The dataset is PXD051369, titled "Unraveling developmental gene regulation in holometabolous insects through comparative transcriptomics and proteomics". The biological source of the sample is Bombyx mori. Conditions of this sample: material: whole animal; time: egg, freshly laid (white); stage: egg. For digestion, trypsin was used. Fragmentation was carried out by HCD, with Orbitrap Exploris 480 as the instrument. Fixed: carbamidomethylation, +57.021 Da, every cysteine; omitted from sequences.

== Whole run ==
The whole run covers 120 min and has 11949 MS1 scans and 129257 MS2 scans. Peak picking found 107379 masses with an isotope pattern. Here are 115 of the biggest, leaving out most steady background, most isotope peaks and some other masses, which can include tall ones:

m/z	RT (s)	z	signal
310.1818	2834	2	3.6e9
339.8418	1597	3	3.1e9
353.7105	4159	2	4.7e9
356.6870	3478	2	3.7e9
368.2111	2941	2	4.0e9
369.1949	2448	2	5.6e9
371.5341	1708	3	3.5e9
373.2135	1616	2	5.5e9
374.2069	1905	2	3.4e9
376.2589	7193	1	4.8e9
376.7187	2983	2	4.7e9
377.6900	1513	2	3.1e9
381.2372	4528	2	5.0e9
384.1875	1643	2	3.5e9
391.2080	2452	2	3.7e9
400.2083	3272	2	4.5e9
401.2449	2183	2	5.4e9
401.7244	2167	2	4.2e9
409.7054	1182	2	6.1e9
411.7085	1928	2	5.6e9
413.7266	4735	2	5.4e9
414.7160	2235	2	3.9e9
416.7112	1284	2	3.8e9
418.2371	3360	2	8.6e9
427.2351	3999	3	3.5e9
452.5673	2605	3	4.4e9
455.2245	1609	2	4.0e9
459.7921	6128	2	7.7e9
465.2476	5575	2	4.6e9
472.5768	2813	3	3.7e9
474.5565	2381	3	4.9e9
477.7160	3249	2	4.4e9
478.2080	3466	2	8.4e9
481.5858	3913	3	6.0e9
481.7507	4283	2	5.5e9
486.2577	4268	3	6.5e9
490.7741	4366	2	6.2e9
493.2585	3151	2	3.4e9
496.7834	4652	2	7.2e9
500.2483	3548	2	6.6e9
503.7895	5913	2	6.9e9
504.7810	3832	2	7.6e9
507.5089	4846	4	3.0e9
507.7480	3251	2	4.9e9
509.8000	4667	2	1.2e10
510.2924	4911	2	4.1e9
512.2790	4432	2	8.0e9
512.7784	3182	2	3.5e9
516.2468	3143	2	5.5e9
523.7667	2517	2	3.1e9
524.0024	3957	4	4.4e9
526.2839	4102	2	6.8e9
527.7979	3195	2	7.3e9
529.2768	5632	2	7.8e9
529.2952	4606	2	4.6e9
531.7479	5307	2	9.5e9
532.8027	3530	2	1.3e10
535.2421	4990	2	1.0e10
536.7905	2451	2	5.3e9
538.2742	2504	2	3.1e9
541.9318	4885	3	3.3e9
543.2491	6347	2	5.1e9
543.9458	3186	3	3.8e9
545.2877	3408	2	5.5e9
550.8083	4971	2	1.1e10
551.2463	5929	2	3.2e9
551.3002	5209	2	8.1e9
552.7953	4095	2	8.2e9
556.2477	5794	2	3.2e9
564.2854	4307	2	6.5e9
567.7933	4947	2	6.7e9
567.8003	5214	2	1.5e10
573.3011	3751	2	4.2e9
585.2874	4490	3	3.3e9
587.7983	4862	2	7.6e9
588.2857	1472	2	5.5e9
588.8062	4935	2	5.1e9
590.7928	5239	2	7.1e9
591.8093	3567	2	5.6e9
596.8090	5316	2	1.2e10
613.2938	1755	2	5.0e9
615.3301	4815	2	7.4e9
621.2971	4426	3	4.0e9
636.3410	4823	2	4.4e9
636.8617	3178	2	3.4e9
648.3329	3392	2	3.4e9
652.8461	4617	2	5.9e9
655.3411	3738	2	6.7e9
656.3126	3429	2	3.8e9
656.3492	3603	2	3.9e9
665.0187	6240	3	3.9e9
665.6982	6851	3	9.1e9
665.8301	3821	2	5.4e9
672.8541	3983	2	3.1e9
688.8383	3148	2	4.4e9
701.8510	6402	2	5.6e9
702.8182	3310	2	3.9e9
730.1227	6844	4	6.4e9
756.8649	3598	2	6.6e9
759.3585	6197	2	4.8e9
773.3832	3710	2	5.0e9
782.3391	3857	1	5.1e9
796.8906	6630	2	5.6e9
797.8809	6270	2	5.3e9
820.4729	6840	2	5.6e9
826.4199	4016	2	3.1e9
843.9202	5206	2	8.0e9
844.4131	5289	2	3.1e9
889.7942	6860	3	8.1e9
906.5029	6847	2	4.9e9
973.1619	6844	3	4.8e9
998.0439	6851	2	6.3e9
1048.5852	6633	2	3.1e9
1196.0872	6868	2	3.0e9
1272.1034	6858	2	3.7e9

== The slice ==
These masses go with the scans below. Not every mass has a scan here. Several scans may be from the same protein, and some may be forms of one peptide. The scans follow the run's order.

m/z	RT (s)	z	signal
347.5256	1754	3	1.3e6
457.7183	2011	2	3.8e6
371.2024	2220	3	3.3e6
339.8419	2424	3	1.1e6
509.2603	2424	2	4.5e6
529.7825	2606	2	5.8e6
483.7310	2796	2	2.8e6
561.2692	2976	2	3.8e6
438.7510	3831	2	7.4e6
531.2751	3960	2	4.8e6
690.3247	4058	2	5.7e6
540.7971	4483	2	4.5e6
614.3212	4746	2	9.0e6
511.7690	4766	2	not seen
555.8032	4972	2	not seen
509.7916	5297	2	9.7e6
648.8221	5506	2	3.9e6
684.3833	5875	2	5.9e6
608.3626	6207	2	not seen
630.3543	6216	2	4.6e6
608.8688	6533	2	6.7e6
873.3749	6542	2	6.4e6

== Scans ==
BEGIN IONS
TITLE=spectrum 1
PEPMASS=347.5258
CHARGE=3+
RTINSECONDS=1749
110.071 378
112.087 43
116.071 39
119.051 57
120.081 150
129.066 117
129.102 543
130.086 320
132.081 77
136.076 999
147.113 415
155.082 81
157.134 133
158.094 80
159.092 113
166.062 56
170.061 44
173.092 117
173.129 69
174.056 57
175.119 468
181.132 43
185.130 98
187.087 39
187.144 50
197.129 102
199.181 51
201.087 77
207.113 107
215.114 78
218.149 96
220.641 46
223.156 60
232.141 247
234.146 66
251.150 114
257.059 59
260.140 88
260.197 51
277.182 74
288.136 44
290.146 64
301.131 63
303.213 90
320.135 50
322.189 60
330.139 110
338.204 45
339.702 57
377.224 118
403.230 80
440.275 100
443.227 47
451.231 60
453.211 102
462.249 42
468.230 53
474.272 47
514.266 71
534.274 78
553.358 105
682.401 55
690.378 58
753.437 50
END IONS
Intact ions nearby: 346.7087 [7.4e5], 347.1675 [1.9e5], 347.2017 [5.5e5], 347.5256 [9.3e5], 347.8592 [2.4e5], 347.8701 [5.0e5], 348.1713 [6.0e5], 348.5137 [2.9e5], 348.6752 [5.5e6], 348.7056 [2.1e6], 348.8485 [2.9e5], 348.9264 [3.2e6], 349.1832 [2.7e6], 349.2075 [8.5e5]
Top hit: TWAEIHKR - confident
From: Vitellogenin domain-containing protein (101743290, A0A8R2M810)
Fragment matches: Imm-H at 110.071 | Imm-R-NH3 at 112.087 | y1-NH3 at 158.094 | Imm-W at 159.092 | y1 at 175.119 | y3²⁺ at 220.641 | a2 at 260.140 | y4²⁺ at 277.182 | b2 at 288.136 | y2 at 303.213 | y6²⁺ at 377.224 | y3 at 440.275 | internal AEIH at 451.231 | y4 at 553.358 | y5 at 682.401 | y6 at 753.437

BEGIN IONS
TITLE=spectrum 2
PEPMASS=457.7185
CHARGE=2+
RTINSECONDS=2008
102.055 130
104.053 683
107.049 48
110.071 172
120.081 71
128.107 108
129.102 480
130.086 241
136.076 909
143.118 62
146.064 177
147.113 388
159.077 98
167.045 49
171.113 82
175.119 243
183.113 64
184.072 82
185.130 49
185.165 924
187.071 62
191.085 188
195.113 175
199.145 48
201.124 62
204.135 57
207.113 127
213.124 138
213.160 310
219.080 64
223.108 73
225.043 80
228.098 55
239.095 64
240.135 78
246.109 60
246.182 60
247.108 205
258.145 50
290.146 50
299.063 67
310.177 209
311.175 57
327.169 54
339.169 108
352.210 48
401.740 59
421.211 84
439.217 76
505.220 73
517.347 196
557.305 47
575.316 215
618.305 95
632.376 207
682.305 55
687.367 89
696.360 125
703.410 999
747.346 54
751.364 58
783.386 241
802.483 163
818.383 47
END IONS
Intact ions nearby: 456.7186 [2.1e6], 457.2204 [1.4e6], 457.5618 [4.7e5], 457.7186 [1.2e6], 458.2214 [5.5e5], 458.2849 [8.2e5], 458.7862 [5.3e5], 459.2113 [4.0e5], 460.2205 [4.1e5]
Top hit: MSGTVEYK - fairly confident
From: Vitellogenin domain-containing protein (101743290, A0A8R2M810)
Fragment matches: Imm-E at 102.055 | Imm-M at 104.053 | y1-H2O at 129.102 | y1-NH3 at 130.086 | Imm-Y at 136.076 | y1 at 147.113 | a2 at 191.085 | b2 at 219.080 | internal SGT-H2O at 228.098 | internal GTV-H2O at 240.135 | internal SGT at 246.109 | internal GTV at 258.145 | y2 at 310.177 | y3-H2O at 421.211 | y3 at 439.217 | y6 at 696.360 | y7 at 783.386

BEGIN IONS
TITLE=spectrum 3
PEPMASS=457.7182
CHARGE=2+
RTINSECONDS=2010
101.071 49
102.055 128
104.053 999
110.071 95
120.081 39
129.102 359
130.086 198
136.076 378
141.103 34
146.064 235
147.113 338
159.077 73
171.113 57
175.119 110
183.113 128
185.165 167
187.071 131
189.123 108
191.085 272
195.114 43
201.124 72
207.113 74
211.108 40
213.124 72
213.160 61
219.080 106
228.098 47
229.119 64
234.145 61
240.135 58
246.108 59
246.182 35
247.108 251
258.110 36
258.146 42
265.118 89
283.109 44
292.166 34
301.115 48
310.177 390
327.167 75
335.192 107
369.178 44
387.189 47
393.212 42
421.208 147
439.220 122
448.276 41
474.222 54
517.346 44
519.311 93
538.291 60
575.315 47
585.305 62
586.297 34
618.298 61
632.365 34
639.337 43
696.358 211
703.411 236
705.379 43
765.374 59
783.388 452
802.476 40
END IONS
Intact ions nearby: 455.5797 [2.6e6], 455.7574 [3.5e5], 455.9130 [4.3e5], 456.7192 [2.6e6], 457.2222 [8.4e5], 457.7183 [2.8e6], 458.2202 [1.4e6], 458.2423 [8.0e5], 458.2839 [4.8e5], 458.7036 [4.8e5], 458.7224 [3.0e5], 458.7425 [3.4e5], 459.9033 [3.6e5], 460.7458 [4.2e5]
Same precursor as scan 2 and at about the same time. The peaks in common include that scan's b2, y1, y2, y3, y6 and y7.
Top hit: MSGTVEYK - confident
From: Vitellogenin domain-containing protein (101743290, A0A8R2M810)
Fragment matches: Imm-E at 102.055 | Imm-M at 104.053 | y1-H2O at 129.102 | y1-NH3 at 130.086 | Imm-Y at 136.076 | y1 at 147.113 | internal GT at 159.077 | internal TV-H2O at 183.113 | a2 at 191.085 | internal TV at 201.124 | internal VE-H2O at 211.108 | b2 at 219.080 | internal SGT-H2O at 228.098 | internal VE at 229.119 | internal GTV-H2O at 240.135 | internal SGT at 246.108 | internal GTV at 258.146 | y2-H2O at 292.166 | y2 at 310.177 | internal GTVE at 387.189 | y3-H2O at 421.208 | y3 at 439.220 | y4 at 538.291 | y5 at 639.337 | y6 at 696.358 | y7-H2O at 765.374 | y7 at 783.388

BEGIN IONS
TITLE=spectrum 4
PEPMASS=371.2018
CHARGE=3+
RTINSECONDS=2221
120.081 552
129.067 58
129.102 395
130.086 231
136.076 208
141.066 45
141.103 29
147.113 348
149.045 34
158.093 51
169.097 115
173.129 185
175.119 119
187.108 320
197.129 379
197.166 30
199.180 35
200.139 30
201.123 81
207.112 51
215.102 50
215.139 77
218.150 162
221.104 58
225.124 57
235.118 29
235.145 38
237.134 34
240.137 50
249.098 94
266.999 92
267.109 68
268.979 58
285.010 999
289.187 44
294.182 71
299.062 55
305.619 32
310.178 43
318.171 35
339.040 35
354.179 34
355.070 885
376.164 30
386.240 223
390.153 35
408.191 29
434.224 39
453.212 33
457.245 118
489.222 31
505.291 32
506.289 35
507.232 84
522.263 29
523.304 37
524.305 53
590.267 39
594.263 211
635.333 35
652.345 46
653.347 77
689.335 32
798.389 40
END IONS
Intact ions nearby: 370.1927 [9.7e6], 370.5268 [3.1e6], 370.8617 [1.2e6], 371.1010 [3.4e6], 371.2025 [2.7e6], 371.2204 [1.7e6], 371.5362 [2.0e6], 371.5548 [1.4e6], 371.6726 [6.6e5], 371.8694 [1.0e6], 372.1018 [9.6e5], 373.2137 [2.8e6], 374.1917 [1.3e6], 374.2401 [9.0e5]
Top hit: ISIDHHVYK - fairly confident
From: Vitellogenin domain-containing protein (101743290, A0A8R2M810)
Fragment matches: y1-H2O at 129.102 | y1-NH3 at 130.086 | Imm-Y at 136.076 | y1 at 147.113 | a2 at 173.129 | b2 at 201.123 | y2 at 310.178 | y6 at 798.389

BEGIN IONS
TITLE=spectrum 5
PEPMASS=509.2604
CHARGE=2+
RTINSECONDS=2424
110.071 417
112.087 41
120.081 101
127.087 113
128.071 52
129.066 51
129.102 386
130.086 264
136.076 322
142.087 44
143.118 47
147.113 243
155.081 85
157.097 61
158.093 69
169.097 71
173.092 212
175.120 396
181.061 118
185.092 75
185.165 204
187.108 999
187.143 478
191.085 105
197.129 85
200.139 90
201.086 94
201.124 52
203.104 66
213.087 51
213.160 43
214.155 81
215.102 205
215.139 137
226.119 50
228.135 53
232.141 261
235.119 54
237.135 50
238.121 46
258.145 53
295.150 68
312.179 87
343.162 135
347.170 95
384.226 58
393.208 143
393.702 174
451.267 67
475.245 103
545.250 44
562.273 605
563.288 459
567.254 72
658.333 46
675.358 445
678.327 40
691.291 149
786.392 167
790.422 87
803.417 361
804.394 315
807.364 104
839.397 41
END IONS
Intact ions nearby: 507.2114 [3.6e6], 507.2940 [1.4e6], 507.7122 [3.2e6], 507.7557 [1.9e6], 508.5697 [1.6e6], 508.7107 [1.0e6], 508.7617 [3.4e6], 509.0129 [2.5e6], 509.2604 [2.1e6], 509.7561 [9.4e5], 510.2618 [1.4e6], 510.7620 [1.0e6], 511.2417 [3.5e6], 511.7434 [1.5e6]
Top hit: DVQISYHR - confident
From: Vitellogenin domain-containing protein (101743290, A0A8R2M810)
Fragment matches: Imm-H at 110.071 | Imm-R-NH3 at 112.087 | Imm-Y at 136.076 | y1-NH3 at 158.093 | y1 at 175.120 | a2 at 187.108 | internal VQ-CO at 200.139 | internal IS at 201.124 | b2 at 215.102 | internal VQ at 228.135 | y2-NH3 at 295.150 | y2 at 312.179 | b3 at 343.162 | y6-H2O²⁺ at 393.208 | y6-NH3²⁺ at 393.702 | y3 at 475.245 | y4-NH3 at 545.250 | y4 at 562.273 | y5-NH3 at 658.333 | y5 at 675.358 | y6-NH3 at 786.392 | y6 at 803.417

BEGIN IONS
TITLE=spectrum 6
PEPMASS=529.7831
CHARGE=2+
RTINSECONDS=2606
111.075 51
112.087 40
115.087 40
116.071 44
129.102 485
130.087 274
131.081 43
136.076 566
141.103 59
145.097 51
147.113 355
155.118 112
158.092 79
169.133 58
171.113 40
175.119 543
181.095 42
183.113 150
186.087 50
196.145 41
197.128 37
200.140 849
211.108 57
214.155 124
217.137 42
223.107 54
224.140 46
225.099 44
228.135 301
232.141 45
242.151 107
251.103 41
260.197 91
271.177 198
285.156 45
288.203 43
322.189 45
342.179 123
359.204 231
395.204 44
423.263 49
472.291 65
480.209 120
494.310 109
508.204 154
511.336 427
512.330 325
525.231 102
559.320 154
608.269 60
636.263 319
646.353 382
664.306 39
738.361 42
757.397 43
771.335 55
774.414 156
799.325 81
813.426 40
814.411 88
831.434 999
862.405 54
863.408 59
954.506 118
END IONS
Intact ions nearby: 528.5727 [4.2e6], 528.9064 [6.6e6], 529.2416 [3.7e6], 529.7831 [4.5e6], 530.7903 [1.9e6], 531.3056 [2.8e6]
Top hit: NLGQSSLPSR - confident
From: Vitellogenin domain-containing protein (101743290, A0A8R2M810)
Fragment matches: Imm-R-NH3 at 112.087 | y1-NH3 at 158.092 | internal LG at 171.113 | y1 at 175.119 | internal GQ at 186.087 | a2 at 200.140 | b2-NH3 at 211.108 | b2 at 228.135 | b3 at 285.156 | y3-NH3 at 342.179 | y3 at 359.204 | b4-H2O at 395.204 | y4 at 472.291 | y5 at 559.320 | y6 at 646.353 | y7 at 774.414 | y8-H2O at 813.426 | y8-NH3 at 814.411 | y8 at 831.434

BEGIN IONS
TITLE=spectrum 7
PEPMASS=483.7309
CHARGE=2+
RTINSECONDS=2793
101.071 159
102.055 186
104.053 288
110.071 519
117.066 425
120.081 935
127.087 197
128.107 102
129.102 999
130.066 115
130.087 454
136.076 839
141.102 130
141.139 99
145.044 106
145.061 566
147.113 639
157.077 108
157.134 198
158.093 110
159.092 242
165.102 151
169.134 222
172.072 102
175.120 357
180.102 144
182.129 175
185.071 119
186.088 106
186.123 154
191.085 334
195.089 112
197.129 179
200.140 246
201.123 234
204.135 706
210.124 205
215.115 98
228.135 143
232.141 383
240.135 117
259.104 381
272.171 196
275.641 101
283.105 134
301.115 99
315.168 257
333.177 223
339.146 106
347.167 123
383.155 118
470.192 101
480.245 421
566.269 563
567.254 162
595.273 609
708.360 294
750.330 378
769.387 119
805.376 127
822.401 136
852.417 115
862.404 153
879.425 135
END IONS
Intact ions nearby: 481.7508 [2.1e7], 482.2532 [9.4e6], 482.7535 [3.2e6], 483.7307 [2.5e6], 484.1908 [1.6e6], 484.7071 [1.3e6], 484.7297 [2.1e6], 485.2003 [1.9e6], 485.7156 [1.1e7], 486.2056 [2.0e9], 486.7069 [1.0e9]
Top hit: SGNLDFEGK - confident
From: Vitellogenin domain-containing protein (101743290, A0A8R2M810)
Fragment matches: Imm-E at 102.055 | a2 at 117.066 | Imm-F at 120.081 | y1-H2O at 129.102 | y1-NH3 at 130.087 | b2 at 145.061 | y1 at 147.113 | y2-H2O at 186.123 | y2 at 204.135 | b3 at 259.104 | y3-H2O at 315.168 | y3 at 333.177 | b5-NH3 at 470.192 | y4 at 480.245 | y5 at 595.273 | y6 at 708.360 | y7-NH3 at 805.376 | y7 at 822.401 | y8-NH3 at 862.404 | y8 at 879.425

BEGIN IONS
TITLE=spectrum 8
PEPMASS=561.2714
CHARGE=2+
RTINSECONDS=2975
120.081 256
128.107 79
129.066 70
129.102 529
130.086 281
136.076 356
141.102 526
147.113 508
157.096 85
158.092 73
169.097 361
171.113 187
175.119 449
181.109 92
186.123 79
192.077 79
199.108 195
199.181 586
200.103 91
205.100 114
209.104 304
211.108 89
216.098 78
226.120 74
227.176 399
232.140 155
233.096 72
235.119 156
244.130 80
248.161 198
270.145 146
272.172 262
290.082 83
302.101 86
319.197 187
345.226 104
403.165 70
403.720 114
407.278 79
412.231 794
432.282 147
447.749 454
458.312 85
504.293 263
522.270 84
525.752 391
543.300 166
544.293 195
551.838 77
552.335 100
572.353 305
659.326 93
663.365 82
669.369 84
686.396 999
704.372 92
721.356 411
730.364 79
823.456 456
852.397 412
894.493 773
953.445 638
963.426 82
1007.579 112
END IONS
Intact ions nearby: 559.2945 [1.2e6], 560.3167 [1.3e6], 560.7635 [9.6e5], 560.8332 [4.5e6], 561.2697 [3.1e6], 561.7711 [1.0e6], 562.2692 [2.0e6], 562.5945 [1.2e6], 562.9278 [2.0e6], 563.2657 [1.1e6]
Top hit: APTMCEIATK - confident
From: Vitellogenin domain-containing protein (101743290, A0A8R2M810)
Fragment matches: y1-H2O at 129.102 | y1-NH3 at 130.086 | a2 at 141.102 | y1 at 147.113 | b2 at 169.097 | y2 at 248.161 | b3 at 270.145 | y3 at 319.197 | internal CEI at 403.165 | y4 at 432.282 | y9²⁺ at 525.752 | y5-NH3 at 544.293 | y6 at 721.356 | y7 at 852.397 | y8 at 953.445
Looks chimeric with: ILAHNNLIGR, charge 2, m/z 560.83; its peaks: y1 at 175.119 | b2 at 227.176 | y2 at 232.140 | y3 at 345.226 | y4 at 458.312 | y5 at 572.353 | y6 at 686.396 | y7 at 823.456 | y8 at 894.493 | y9 at 1007.579

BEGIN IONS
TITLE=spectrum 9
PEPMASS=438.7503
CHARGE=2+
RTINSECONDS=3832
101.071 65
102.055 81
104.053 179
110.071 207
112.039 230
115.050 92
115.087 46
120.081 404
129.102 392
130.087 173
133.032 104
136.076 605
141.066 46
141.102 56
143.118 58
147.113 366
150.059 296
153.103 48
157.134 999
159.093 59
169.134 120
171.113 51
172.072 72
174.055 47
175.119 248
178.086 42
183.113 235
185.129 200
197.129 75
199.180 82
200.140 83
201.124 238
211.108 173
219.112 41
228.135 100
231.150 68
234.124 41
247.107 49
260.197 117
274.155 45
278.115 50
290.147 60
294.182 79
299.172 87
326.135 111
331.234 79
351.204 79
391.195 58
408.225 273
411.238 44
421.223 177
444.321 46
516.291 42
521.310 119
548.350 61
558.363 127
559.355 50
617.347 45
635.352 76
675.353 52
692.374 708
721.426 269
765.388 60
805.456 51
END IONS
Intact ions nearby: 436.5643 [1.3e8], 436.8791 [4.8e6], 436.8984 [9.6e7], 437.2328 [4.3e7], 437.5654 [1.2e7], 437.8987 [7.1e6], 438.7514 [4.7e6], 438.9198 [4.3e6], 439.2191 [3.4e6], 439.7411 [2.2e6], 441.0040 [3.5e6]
Top hit: ALGNIGGFK - confident
From: Vitellogenin domain-containing protein (101743290, A0A8R2M810)
Fragment matches: Imm-F at 120.081 | y1-H2O at 129.102 | y1-NH3 at 130.087 | y1 at 147.113 | a2 at 157.134 | b2 at 185.129 | internal IGG at 228.135 | y2 at 294.182 | y3 at 351.204 | y4-NH3 at 391.195 | y4 at 408.225 | y5 at 521.310 | y6 at 635.352 | y7-NH3 at 675.353 | y7 at 692.374 | y8 at 805.456

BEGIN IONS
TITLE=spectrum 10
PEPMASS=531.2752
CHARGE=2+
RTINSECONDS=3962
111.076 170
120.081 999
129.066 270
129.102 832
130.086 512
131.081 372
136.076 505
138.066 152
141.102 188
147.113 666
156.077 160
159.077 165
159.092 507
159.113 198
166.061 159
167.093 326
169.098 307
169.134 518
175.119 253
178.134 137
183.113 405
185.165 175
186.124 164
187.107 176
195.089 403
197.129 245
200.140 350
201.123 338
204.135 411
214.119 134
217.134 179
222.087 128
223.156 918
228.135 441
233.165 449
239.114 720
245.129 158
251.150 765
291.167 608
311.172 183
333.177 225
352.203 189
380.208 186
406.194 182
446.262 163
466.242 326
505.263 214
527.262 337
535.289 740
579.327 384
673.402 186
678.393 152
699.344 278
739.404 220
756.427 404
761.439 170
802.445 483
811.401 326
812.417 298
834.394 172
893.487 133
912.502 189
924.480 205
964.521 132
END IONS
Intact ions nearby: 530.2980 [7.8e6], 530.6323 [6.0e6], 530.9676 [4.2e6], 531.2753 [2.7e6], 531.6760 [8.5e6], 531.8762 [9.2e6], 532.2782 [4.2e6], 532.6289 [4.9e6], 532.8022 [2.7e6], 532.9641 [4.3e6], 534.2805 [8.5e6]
Top hit: HLFEPFSGK - confident
From: Vitellogenin domain-containing protein (101743290, A0A8R2M810)
Fragment matches: Imm-F at 120.081 | y1-H2O at 129.102 | y1-NH3 at 130.086 | y1 at 147.113 | y2-H2O at 186.124 | y2-NH3 at 187.107 | y2 at 204.135 | a2 at 223.156 | b2 at 251.150 | y3 at 291.167 | b3-H2O at 380.208 | b4 at 527.262 | y5 at 535.289 | y7 at 811.401 | y8 at 924.480

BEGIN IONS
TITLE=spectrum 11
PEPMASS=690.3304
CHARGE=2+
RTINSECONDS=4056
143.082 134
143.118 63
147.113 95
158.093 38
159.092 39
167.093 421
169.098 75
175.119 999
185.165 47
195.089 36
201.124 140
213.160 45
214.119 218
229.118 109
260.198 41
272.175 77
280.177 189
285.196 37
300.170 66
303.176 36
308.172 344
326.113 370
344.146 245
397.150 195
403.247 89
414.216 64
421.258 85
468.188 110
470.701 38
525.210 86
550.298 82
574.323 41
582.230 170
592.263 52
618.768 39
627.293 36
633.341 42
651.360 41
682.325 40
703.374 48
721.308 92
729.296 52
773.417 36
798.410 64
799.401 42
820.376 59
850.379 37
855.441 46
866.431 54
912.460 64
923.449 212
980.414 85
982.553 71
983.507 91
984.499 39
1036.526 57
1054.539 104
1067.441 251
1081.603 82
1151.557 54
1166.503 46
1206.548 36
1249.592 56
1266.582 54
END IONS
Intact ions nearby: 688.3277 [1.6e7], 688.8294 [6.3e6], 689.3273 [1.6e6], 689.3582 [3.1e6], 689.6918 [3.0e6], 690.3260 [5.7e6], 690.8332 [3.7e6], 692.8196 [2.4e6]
Top hit: IDDLGYENEALK - fairly confident
From: Vitellogenin domain-containing protein (101743290, A0A8R2M810)
Fragment matches: y1 at 147.113 | a2 at 201.124 | b2 at 229.118 | y2 at 260.198 | b3 at 344.146 | y5 at 574.323 | y6 at 703.374 | y7 at 866.431 | y8 at 923.449 | y9 at 1036.526 | y10 at 1151.557 | y11 at 1266.582

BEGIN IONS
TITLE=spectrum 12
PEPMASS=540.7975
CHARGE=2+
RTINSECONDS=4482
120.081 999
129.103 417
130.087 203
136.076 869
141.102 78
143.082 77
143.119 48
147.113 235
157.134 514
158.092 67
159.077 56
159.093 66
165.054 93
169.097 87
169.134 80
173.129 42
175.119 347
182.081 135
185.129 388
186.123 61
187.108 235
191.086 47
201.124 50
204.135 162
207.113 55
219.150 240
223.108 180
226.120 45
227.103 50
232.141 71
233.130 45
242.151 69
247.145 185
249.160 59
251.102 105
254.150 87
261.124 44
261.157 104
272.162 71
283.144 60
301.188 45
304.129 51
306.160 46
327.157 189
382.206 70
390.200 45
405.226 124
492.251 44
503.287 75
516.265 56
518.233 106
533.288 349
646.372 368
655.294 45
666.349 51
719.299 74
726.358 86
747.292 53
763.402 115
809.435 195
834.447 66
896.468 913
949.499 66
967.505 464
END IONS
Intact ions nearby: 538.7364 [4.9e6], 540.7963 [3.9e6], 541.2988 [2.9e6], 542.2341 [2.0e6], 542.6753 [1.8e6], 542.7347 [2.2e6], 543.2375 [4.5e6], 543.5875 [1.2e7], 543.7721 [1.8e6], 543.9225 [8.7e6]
Top hit: IASYIQVMR - confident
From: Vitellogenin domain-containing protein (101743290, A0A8R2M810)
Fragment matches: Imm-Y at 136.076 | a2 at 157.134 | y1-NH3 at 158.092 | internal AS at 159.077 | y1 at 175.119 | b2 at 185.129 | internal SY-CO at 223.108 | internal IQ at 242.151 | internal SY at 251.102 | b3-H2O at 254.150 | b3 at 272.162 | y2 at 306.160 | y3 at 405.226 | y4-NH3 at 516.265 | y4 at 533.288 | y5 at 646.372 | y6 at 809.435 | y7 at 896.468 | y8-H2O at 949.499 | y8 at 967.505

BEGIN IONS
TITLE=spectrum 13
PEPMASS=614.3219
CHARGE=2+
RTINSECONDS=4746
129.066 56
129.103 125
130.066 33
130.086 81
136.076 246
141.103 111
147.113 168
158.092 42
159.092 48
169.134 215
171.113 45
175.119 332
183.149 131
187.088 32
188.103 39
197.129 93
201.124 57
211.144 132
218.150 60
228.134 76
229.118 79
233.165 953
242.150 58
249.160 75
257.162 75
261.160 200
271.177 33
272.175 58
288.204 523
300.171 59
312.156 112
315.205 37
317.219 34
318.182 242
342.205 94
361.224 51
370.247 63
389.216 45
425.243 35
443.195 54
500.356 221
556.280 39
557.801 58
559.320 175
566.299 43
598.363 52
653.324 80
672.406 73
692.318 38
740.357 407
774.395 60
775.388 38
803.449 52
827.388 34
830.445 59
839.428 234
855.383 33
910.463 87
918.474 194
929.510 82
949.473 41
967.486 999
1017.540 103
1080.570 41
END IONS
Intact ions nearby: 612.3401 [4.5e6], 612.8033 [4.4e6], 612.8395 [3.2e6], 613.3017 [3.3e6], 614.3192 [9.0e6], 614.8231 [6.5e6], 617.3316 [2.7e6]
Top hit: FIGAVSSYDLR - confident
From: Vitellogenin domain-containing protein (101743290, A0A8R2M810)
Fragment matches: internal GA at 129.066 | Imm-Y at 136.076 | y1-NH3 at 158.092 | internal IG at 171.113 | y1 at 175.119 | internal DL-CO at 201.124 | internal GAV at 228.134 | internal DL at 229.118 | a2 at 233.165 | internal IGA at 242.150 | b2 at 261.160 | y2-NH3 at 271.177 | y2 at 288.204 | b3-H2O at 300.171 | b3 at 318.182 | a4 at 361.224 | b4 at 389.216 | y4 at 566.299 | y5 at 653.324 | y6 at 740.357 | y7 at 839.428 | y8 at 910.463 | y9-H2O at 949.473 | y9 at 967.486 | y10 at 1080.570

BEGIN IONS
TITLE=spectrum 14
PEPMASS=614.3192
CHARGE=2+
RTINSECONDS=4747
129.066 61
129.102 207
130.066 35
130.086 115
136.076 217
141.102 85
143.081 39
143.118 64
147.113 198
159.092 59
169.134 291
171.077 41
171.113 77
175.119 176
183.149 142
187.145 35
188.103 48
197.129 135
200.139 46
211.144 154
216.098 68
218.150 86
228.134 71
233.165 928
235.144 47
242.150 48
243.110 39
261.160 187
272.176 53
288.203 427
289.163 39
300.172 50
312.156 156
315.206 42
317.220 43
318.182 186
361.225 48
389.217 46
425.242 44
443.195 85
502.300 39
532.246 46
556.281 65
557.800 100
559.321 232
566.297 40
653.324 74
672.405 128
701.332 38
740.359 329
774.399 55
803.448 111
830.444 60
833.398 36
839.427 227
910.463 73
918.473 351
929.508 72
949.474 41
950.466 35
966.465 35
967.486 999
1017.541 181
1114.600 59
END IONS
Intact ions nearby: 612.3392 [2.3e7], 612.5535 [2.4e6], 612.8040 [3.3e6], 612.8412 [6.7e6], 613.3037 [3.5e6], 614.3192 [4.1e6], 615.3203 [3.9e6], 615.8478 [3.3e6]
The same precursor as scan 13 and at about the same time. Recurring here: scan 13's y1, y2, y4, y5, y6, y7, y8 and y9.
Top hit: FIGAVSSYDLR - fairly confident
From: Vitellogenin domain-containing protein (101743290, A0A8R2M810)
Fragment matches: internal GA at 129.066 | Imm-Y at 136.076 | internal IG-CO at 143.118 | internal IG at 171.113 | y1 at 175.119 | internal GAV at 228.134 | a2 at 233.165 | internal IGA at 242.150 | b2 at 261.160 | y2 at 288.203 | b3-H2O at 300.172 | b3 at 318.182 | a4 at 361.225 | b4 at 389.217 | y4 at 566.297 | y5 at 653.324 | y6 at 740.359 | y7 at 839.427 | y8 at 910.463 | y9-H2O at 949.474 | y9-NH3 at 950.466 | y9 at 967.486

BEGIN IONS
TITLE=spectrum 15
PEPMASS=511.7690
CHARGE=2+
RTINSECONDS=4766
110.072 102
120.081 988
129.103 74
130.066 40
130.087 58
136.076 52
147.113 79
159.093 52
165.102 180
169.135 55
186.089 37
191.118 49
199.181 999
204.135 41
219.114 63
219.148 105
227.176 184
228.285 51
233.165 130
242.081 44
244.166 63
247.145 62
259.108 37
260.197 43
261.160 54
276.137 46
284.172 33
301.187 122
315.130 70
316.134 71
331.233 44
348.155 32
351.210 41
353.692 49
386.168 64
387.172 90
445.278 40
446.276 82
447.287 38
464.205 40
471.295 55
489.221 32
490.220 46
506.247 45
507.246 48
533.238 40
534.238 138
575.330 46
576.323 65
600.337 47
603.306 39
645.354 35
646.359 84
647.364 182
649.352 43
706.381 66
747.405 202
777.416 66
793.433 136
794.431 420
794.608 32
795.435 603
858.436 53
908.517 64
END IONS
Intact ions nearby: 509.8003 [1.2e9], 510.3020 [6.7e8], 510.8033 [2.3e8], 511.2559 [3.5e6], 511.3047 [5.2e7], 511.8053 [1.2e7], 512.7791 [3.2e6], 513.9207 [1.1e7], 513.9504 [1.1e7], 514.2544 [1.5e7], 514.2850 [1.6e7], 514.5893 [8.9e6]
Top hit: FQFEGIGPK - fairly confident
From: Vitellogenin domain-containing protein (101743290, A0A8R2M810)
Fragment matches: Imm-F at 120.081 | y1-H2O at 129.103 | y1-NH3 at 130.087 | y1 at 147.113 | y2 at 244.166 | b2-NH3 at 259.108 | b2 at 276.137 | y3 at 301.187 | y5 at 471.295 | b4-H2O at 534.238 | y6 at 600.337 | y7 at 747.405 | y8-NH3 at 858.436

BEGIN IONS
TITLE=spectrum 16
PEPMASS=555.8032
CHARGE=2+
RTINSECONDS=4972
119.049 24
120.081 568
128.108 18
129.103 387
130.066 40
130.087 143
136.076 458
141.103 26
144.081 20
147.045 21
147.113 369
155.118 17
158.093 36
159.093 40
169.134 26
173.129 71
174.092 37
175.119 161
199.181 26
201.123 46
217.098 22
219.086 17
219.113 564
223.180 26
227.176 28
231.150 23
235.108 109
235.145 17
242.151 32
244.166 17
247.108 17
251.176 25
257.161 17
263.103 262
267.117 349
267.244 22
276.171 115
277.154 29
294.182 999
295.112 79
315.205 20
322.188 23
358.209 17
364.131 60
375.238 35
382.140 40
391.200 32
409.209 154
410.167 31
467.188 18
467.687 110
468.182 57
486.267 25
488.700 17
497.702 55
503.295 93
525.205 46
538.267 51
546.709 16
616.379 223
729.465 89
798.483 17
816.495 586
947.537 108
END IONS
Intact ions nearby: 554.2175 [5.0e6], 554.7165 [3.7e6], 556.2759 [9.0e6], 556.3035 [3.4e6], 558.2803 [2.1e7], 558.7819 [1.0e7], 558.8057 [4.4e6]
Top hit: YMSILQTVR - confident
From: Vitellogenin domain-containing protein (101743290, A0A8R2M810)
Fragment matches: Imm-Y at 136.076 | y1-NH3 at 158.093 | y1 at 175.119 | y2-NH3 at 257.161 | a2 at 267.117 | b2 at 295.112 | y3-NH3 at 358.209 | b3-H2O at 364.131 | y3 at 375.238 | b3 at 382.140 | y4-NH3 at 486.267 | y4 at 503.295 | y5 at 616.379 | y6 at 729.465 | y7-H2O at 798.483 | y7 at 816.495 | y8 at 947.537

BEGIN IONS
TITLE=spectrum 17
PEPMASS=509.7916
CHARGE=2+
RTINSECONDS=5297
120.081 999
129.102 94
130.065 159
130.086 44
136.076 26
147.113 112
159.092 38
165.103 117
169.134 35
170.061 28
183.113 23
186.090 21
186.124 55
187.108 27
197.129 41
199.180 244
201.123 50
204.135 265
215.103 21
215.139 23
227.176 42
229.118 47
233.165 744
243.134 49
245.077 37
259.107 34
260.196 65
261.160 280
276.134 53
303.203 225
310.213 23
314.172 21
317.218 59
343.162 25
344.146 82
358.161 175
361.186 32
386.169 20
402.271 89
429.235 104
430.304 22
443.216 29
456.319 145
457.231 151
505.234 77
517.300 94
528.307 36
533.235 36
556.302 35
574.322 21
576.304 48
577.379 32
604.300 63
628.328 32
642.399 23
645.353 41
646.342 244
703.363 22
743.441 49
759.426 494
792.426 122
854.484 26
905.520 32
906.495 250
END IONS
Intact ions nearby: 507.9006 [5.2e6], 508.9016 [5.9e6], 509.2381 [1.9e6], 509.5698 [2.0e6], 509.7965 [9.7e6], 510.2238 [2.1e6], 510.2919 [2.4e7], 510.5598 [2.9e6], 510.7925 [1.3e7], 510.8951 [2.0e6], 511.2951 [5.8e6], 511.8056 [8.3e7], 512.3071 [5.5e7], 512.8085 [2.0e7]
Top hit: FQTWPVLK - leaning
From: Vitellogenin domain-containing protein (101743290, A0A8R2M810), if the peptide is right
Fragment matches: Imm-F at 120.081 | y1-H2O at 129.102 | y1-NH3 at 130.086 | y1 at 147.113 | Imm-W at 159.092 | b2-NH3 at 259.107 | y2 at 260.196 | b2 at 276.134 | internal PVL at 310.213 | y4 at 456.319 | y5 at 642.399 | y6 at 743.441 | y7-NH3 at 854.484
Looks chimeric with: IFLEDVVGK, charge 2, m/z 510.29; its peaks: y2 at 204.135 | b2 at 261.160 | y3 at 303.203 | y4 at 402.271 | y5 at 517.300 | y6 at 646.342 | y7 at 759.426 | y8 at 906.495

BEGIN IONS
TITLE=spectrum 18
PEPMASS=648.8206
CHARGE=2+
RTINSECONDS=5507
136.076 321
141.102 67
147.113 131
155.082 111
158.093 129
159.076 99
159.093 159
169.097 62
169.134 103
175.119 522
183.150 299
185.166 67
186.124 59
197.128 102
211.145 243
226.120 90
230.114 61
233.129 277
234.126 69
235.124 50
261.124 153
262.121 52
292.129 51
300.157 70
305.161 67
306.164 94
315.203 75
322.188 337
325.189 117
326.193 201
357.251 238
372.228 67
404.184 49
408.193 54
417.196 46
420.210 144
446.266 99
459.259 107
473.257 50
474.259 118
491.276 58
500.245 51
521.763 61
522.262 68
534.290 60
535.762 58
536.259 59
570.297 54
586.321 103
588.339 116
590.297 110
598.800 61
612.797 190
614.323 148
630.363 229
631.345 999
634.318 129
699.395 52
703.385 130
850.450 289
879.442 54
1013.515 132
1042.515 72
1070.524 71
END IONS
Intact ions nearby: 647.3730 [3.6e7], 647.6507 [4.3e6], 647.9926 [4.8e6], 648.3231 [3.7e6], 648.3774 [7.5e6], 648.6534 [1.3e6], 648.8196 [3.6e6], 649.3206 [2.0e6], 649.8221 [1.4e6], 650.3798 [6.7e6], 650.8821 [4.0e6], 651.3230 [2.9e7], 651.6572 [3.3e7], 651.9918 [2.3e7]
Top hit: DAPYFLMSGPAK - confident
From: Vitellogenin domain-containing protein (101743290, A0A8R2M810)
Fragment matches: Imm-Y at 136.076 | y1 at 147.113 | a2 at 159.076 | y3 at 315.203 | y4 at 372.228 | y5 at 459.259 | y6 at 590.297 | y7 at 703.385 | y8 at 850.450 | y9 at 1013.515

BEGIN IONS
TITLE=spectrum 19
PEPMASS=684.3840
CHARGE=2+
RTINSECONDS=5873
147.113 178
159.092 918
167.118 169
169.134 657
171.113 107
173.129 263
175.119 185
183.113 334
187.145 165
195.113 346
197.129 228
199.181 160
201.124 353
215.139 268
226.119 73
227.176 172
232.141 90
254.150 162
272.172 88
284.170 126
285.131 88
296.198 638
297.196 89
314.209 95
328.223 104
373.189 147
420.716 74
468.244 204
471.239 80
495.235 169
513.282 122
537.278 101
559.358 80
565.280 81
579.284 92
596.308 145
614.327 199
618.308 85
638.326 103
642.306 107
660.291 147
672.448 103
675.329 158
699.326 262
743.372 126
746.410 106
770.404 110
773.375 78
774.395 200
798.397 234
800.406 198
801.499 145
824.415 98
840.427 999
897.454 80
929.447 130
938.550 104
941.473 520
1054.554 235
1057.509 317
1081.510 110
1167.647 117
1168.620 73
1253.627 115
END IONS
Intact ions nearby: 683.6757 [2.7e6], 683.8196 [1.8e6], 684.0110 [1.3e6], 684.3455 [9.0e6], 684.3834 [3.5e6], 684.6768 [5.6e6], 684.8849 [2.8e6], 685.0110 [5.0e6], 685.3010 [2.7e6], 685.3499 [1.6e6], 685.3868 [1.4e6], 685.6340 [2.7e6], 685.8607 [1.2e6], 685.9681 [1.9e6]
Top hit: VTLLTPFQGYTK - confident
From: Vitellogenin domain-containing protein (101743290, A0A8R2M810)
Fragment matches: y1 at 147.113 | a2 at 173.129 | b2-H2O at 183.113 | b2 at 201.124 | b3-H2O at 296.198 | b3 at 314.209 | internal TLL at 328.223 | internal PFQ at 373.189 | y7²⁺ at 420.716 | y4 at 468.244 | y8²⁺ at 471.239 | y5-NH3 at 579.284 | y5 at 596.308 | y6 at 743.372 | y7 at 840.427 | y8 at 941.473 | y9 at 1054.554 | y10 at 1167.647

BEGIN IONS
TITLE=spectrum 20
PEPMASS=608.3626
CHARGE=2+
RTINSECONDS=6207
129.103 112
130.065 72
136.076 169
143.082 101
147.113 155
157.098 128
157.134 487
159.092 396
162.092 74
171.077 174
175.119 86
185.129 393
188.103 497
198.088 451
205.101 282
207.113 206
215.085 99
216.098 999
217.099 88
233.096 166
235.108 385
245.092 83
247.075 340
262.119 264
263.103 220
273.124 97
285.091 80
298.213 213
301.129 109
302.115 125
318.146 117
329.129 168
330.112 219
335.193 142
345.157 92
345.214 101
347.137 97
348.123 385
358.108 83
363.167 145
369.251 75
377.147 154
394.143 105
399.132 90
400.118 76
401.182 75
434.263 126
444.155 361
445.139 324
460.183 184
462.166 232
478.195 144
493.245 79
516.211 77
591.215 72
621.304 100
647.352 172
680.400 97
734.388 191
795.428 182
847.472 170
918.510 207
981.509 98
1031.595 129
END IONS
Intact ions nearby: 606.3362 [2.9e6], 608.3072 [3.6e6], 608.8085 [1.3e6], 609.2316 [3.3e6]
Top hit: AILALLQNTMK - confident
From: Vitellogenin domain-containing protein (101743290, A0A8R2M810)
Fragment matches: y1-H2O at 129.103 | y1 at 147.113 | a2 at 157.134 | b2 at 185.129 | b3 at 298.213 | b4 at 369.251 | y4 at 493.245 | y5 at 621.304 | y6 at 734.388 | y7 at 847.472 | y8 at 918.510 | y9 at 1031.595

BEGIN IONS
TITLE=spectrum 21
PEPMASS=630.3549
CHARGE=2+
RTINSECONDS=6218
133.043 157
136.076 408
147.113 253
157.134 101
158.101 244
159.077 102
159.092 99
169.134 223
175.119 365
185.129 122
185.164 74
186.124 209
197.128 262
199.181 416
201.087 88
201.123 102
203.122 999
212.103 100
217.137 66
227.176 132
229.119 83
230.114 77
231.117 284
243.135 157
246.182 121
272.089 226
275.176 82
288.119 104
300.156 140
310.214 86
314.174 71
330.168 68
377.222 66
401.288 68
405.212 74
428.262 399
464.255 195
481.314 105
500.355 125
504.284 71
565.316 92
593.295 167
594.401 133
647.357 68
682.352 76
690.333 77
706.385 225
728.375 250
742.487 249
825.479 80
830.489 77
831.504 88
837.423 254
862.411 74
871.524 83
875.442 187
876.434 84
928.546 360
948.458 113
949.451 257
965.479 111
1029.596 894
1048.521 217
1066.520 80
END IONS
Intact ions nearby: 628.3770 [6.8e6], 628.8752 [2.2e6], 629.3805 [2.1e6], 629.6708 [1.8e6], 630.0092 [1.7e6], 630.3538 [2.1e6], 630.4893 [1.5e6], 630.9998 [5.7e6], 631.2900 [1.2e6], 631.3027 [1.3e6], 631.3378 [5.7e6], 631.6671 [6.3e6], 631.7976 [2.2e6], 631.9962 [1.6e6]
Top hit: MVTGELEVLLR - confident
From: Vitellogenin domain-containing protein (101743290, A0A8R2M810)
Fragment matches: y1 at 175.119 | a2 at 203.122 | b2 at 231.117 | internal TGE at 288.119 | internal GEL at 300.156 | y3 at 401.288 | y4 at 500.355 | y6 at 742.487 | y7 at 871.524 | y8 at 928.546 | y9 at 1029.596
Looks chimeric with: VGKPVICATQMLESMVK, charge 3, m/z 631.00; its peaks: y1 at 147.113 | y2 at 246.182 | y3 at 377.222 | y4 at 464.255 | b5 at 481.314 | y5 at 593.295 | b6 at 594.401 | y6 at 706.385 | y7 at 837.423 | y8 at 965.479

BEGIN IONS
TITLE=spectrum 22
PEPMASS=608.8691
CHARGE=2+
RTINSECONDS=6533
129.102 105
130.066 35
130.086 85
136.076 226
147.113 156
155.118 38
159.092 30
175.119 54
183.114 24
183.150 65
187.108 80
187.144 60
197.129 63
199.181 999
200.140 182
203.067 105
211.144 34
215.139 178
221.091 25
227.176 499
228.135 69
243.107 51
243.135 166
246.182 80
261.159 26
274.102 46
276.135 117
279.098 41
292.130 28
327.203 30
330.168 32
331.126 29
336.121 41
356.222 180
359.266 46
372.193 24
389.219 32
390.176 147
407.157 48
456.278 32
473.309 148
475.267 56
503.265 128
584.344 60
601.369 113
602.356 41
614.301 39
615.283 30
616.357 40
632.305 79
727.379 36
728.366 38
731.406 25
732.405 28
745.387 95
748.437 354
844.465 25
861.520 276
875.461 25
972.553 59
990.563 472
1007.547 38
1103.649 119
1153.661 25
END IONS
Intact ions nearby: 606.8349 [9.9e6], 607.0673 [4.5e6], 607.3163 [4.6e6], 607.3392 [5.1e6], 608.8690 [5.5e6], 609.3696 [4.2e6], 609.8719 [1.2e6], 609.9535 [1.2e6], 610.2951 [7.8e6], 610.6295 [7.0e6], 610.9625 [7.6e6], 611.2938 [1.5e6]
Top hit: ILEIFQNIVK - confident
From: Vitellogenin domain-containing protein (101743290, A0A8R2M810)
Fragment matches: y1-H2O at 129.102 | y1-NH3 at 130.086 | y1 at 147.113 | a2 at 199.181 | internal NI-CO at 200.140 | internal LE-CO at 215.139 | b2 at 227.176 | internal NI at 228.135 | internal QN at 243.107 | internal LE at 243.135 | y2 at 246.182 | internal IF at 261.159 | internal FQ at 276.135 | internal NIV at 327.203 | b3 at 356.222 | y3 at 359.266 | internal IFQ at 389.219 | internal FQN at 390.176 | y4-NH3 at 456.278 | y4 at 473.309 | internal IFQN at 503.265 | y5-NH3 at 584.344 | y5 at 601.369 | y6-NH3 at 731.406 | y6 at 748.437 | y7 at 861.520 | y8-H2O at 972.553 | y8 at 990.563 | y9 at 1103.649

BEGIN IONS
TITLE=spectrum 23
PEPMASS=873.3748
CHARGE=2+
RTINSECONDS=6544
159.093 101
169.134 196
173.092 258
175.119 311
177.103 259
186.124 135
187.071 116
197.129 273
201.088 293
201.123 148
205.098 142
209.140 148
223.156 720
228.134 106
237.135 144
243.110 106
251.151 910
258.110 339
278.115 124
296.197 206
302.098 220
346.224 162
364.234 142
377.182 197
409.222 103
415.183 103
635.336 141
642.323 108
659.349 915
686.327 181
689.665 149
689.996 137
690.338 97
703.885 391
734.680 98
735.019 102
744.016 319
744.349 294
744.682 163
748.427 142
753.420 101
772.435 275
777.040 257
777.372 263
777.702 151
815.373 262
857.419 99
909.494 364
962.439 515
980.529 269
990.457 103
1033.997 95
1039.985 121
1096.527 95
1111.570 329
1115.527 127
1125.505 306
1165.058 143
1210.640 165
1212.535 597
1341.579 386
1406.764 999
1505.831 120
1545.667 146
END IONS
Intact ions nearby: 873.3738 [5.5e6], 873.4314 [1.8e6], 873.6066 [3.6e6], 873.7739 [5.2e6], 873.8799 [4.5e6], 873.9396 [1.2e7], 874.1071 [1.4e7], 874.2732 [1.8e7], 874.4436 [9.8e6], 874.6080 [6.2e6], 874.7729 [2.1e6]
Top hit: AEGFESYFENYFSR - confident
From: Vitellogenin domain-containing protein (101743290, A0A8R2M810)
Fragment matches: a2 at 173.092 | y1 at 175.119 | b2 at 201.088 | b3 at 258.110 | y3 at 409.222 | y5 at 686.327 | y6 at 815.373 | y7 at 962.439 | y8 at 1125.505 | y9 at 1212.535 | y10 at 1341.579 | y12 at 1545.667

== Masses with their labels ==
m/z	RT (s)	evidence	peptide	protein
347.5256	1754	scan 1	TWAEIHKR	Vitellogenin domain-containing protein (A0A8R2M810)
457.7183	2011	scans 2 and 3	MSGTVEYK	Vitellogenin domain-containing protein (A0A8R2M810)
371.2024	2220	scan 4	ISIDHHVYK	Vitellogenin domain-containing protein (A0A8R2M810)
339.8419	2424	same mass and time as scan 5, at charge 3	DVQISYHR	Vitellogenin domain-containing protein (A0A8R2M810)
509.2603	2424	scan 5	DVQISYHR	Vitellogenin domain-containing protein (A0A8R2M810)
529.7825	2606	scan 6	NLGQSSLPSR	Vitellogenin domain-containing protein (A0A8R2M810)
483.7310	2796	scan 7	SGNLDFEGK	Vitellogenin domain-containing protein (A0A8R2M810)
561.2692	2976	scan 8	APTMCEIATK	Vitellogenin domain-containing protein (A0A8R2M810)
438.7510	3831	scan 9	ALGNIGGFK	Vitellogenin domain-containing protein (A0A8R2M810)
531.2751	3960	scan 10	HLFEPFSGK	Vitellogenin domain-containing protein (A0A8R2M810)
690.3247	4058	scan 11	IDDLGYENEALK	Vitellogenin domain-containing protein (A0A8R2M810)
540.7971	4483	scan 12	IASYIQVMR	Vitellogenin domain-containing protein (A0A8R2M810)
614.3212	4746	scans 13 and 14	FIGAVSSYDLR	Vitellogenin domain-containing protein (A0A8R2M810)
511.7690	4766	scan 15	FQFEGIGPK	Vitellogenin domain-containing protein (A0A8R2M810)
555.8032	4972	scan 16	YMSILQTVR	Vitellogenin domain-containing protein (A0A8R2M810)
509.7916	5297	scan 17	FQTWPVLK (uncertain)	Vitellogenin domain-containing protein (A0A8R2M810), if the peptide is right
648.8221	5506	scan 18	DAPYFLMSGPAK	Vitellogenin domain-containing protein (A0A8R2M810)
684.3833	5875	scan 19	VTLLTPFQGYTK	Vitellogenin domain-containing protein (A0A8R2M810)
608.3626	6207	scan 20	AILALLQNTMK	Vitellogenin domain-containing protein (A0A8R2M810)
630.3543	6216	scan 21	MVTGELEVLLR	Vitellogenin domain-containing protein (A0A8R2M810)
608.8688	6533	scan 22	ILEIFQNIVK	Vitellogenin domain-containing protein (A0A8R2M810)
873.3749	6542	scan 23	AEGFESYFENYFSR	Vitellogenin domain-containing protein (A0A8R2M810)

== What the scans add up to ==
- Scans 1, 2, 3, 4, 5, 6, 7, 8, 9, 10, 11, 12, 13, 14, 15, 16, 18, 19, 20, 21, 22 and 23: 20 peptides of Vitellogenin domain-containing protein (101743290, A0A8R2M810). These scans cover residues 110-120, 147-157, 205-213, 234-242, 250-258, 290-297, 375-384, 481-490, 513-521, 576-584, 616-625, 706-719, 751-762, 849-856, 860-868, 988-999, 1282-1290, 1473-1480, 1531-1541 and 1699-1710 of its 4169 residues. Scan 17 may belong here too.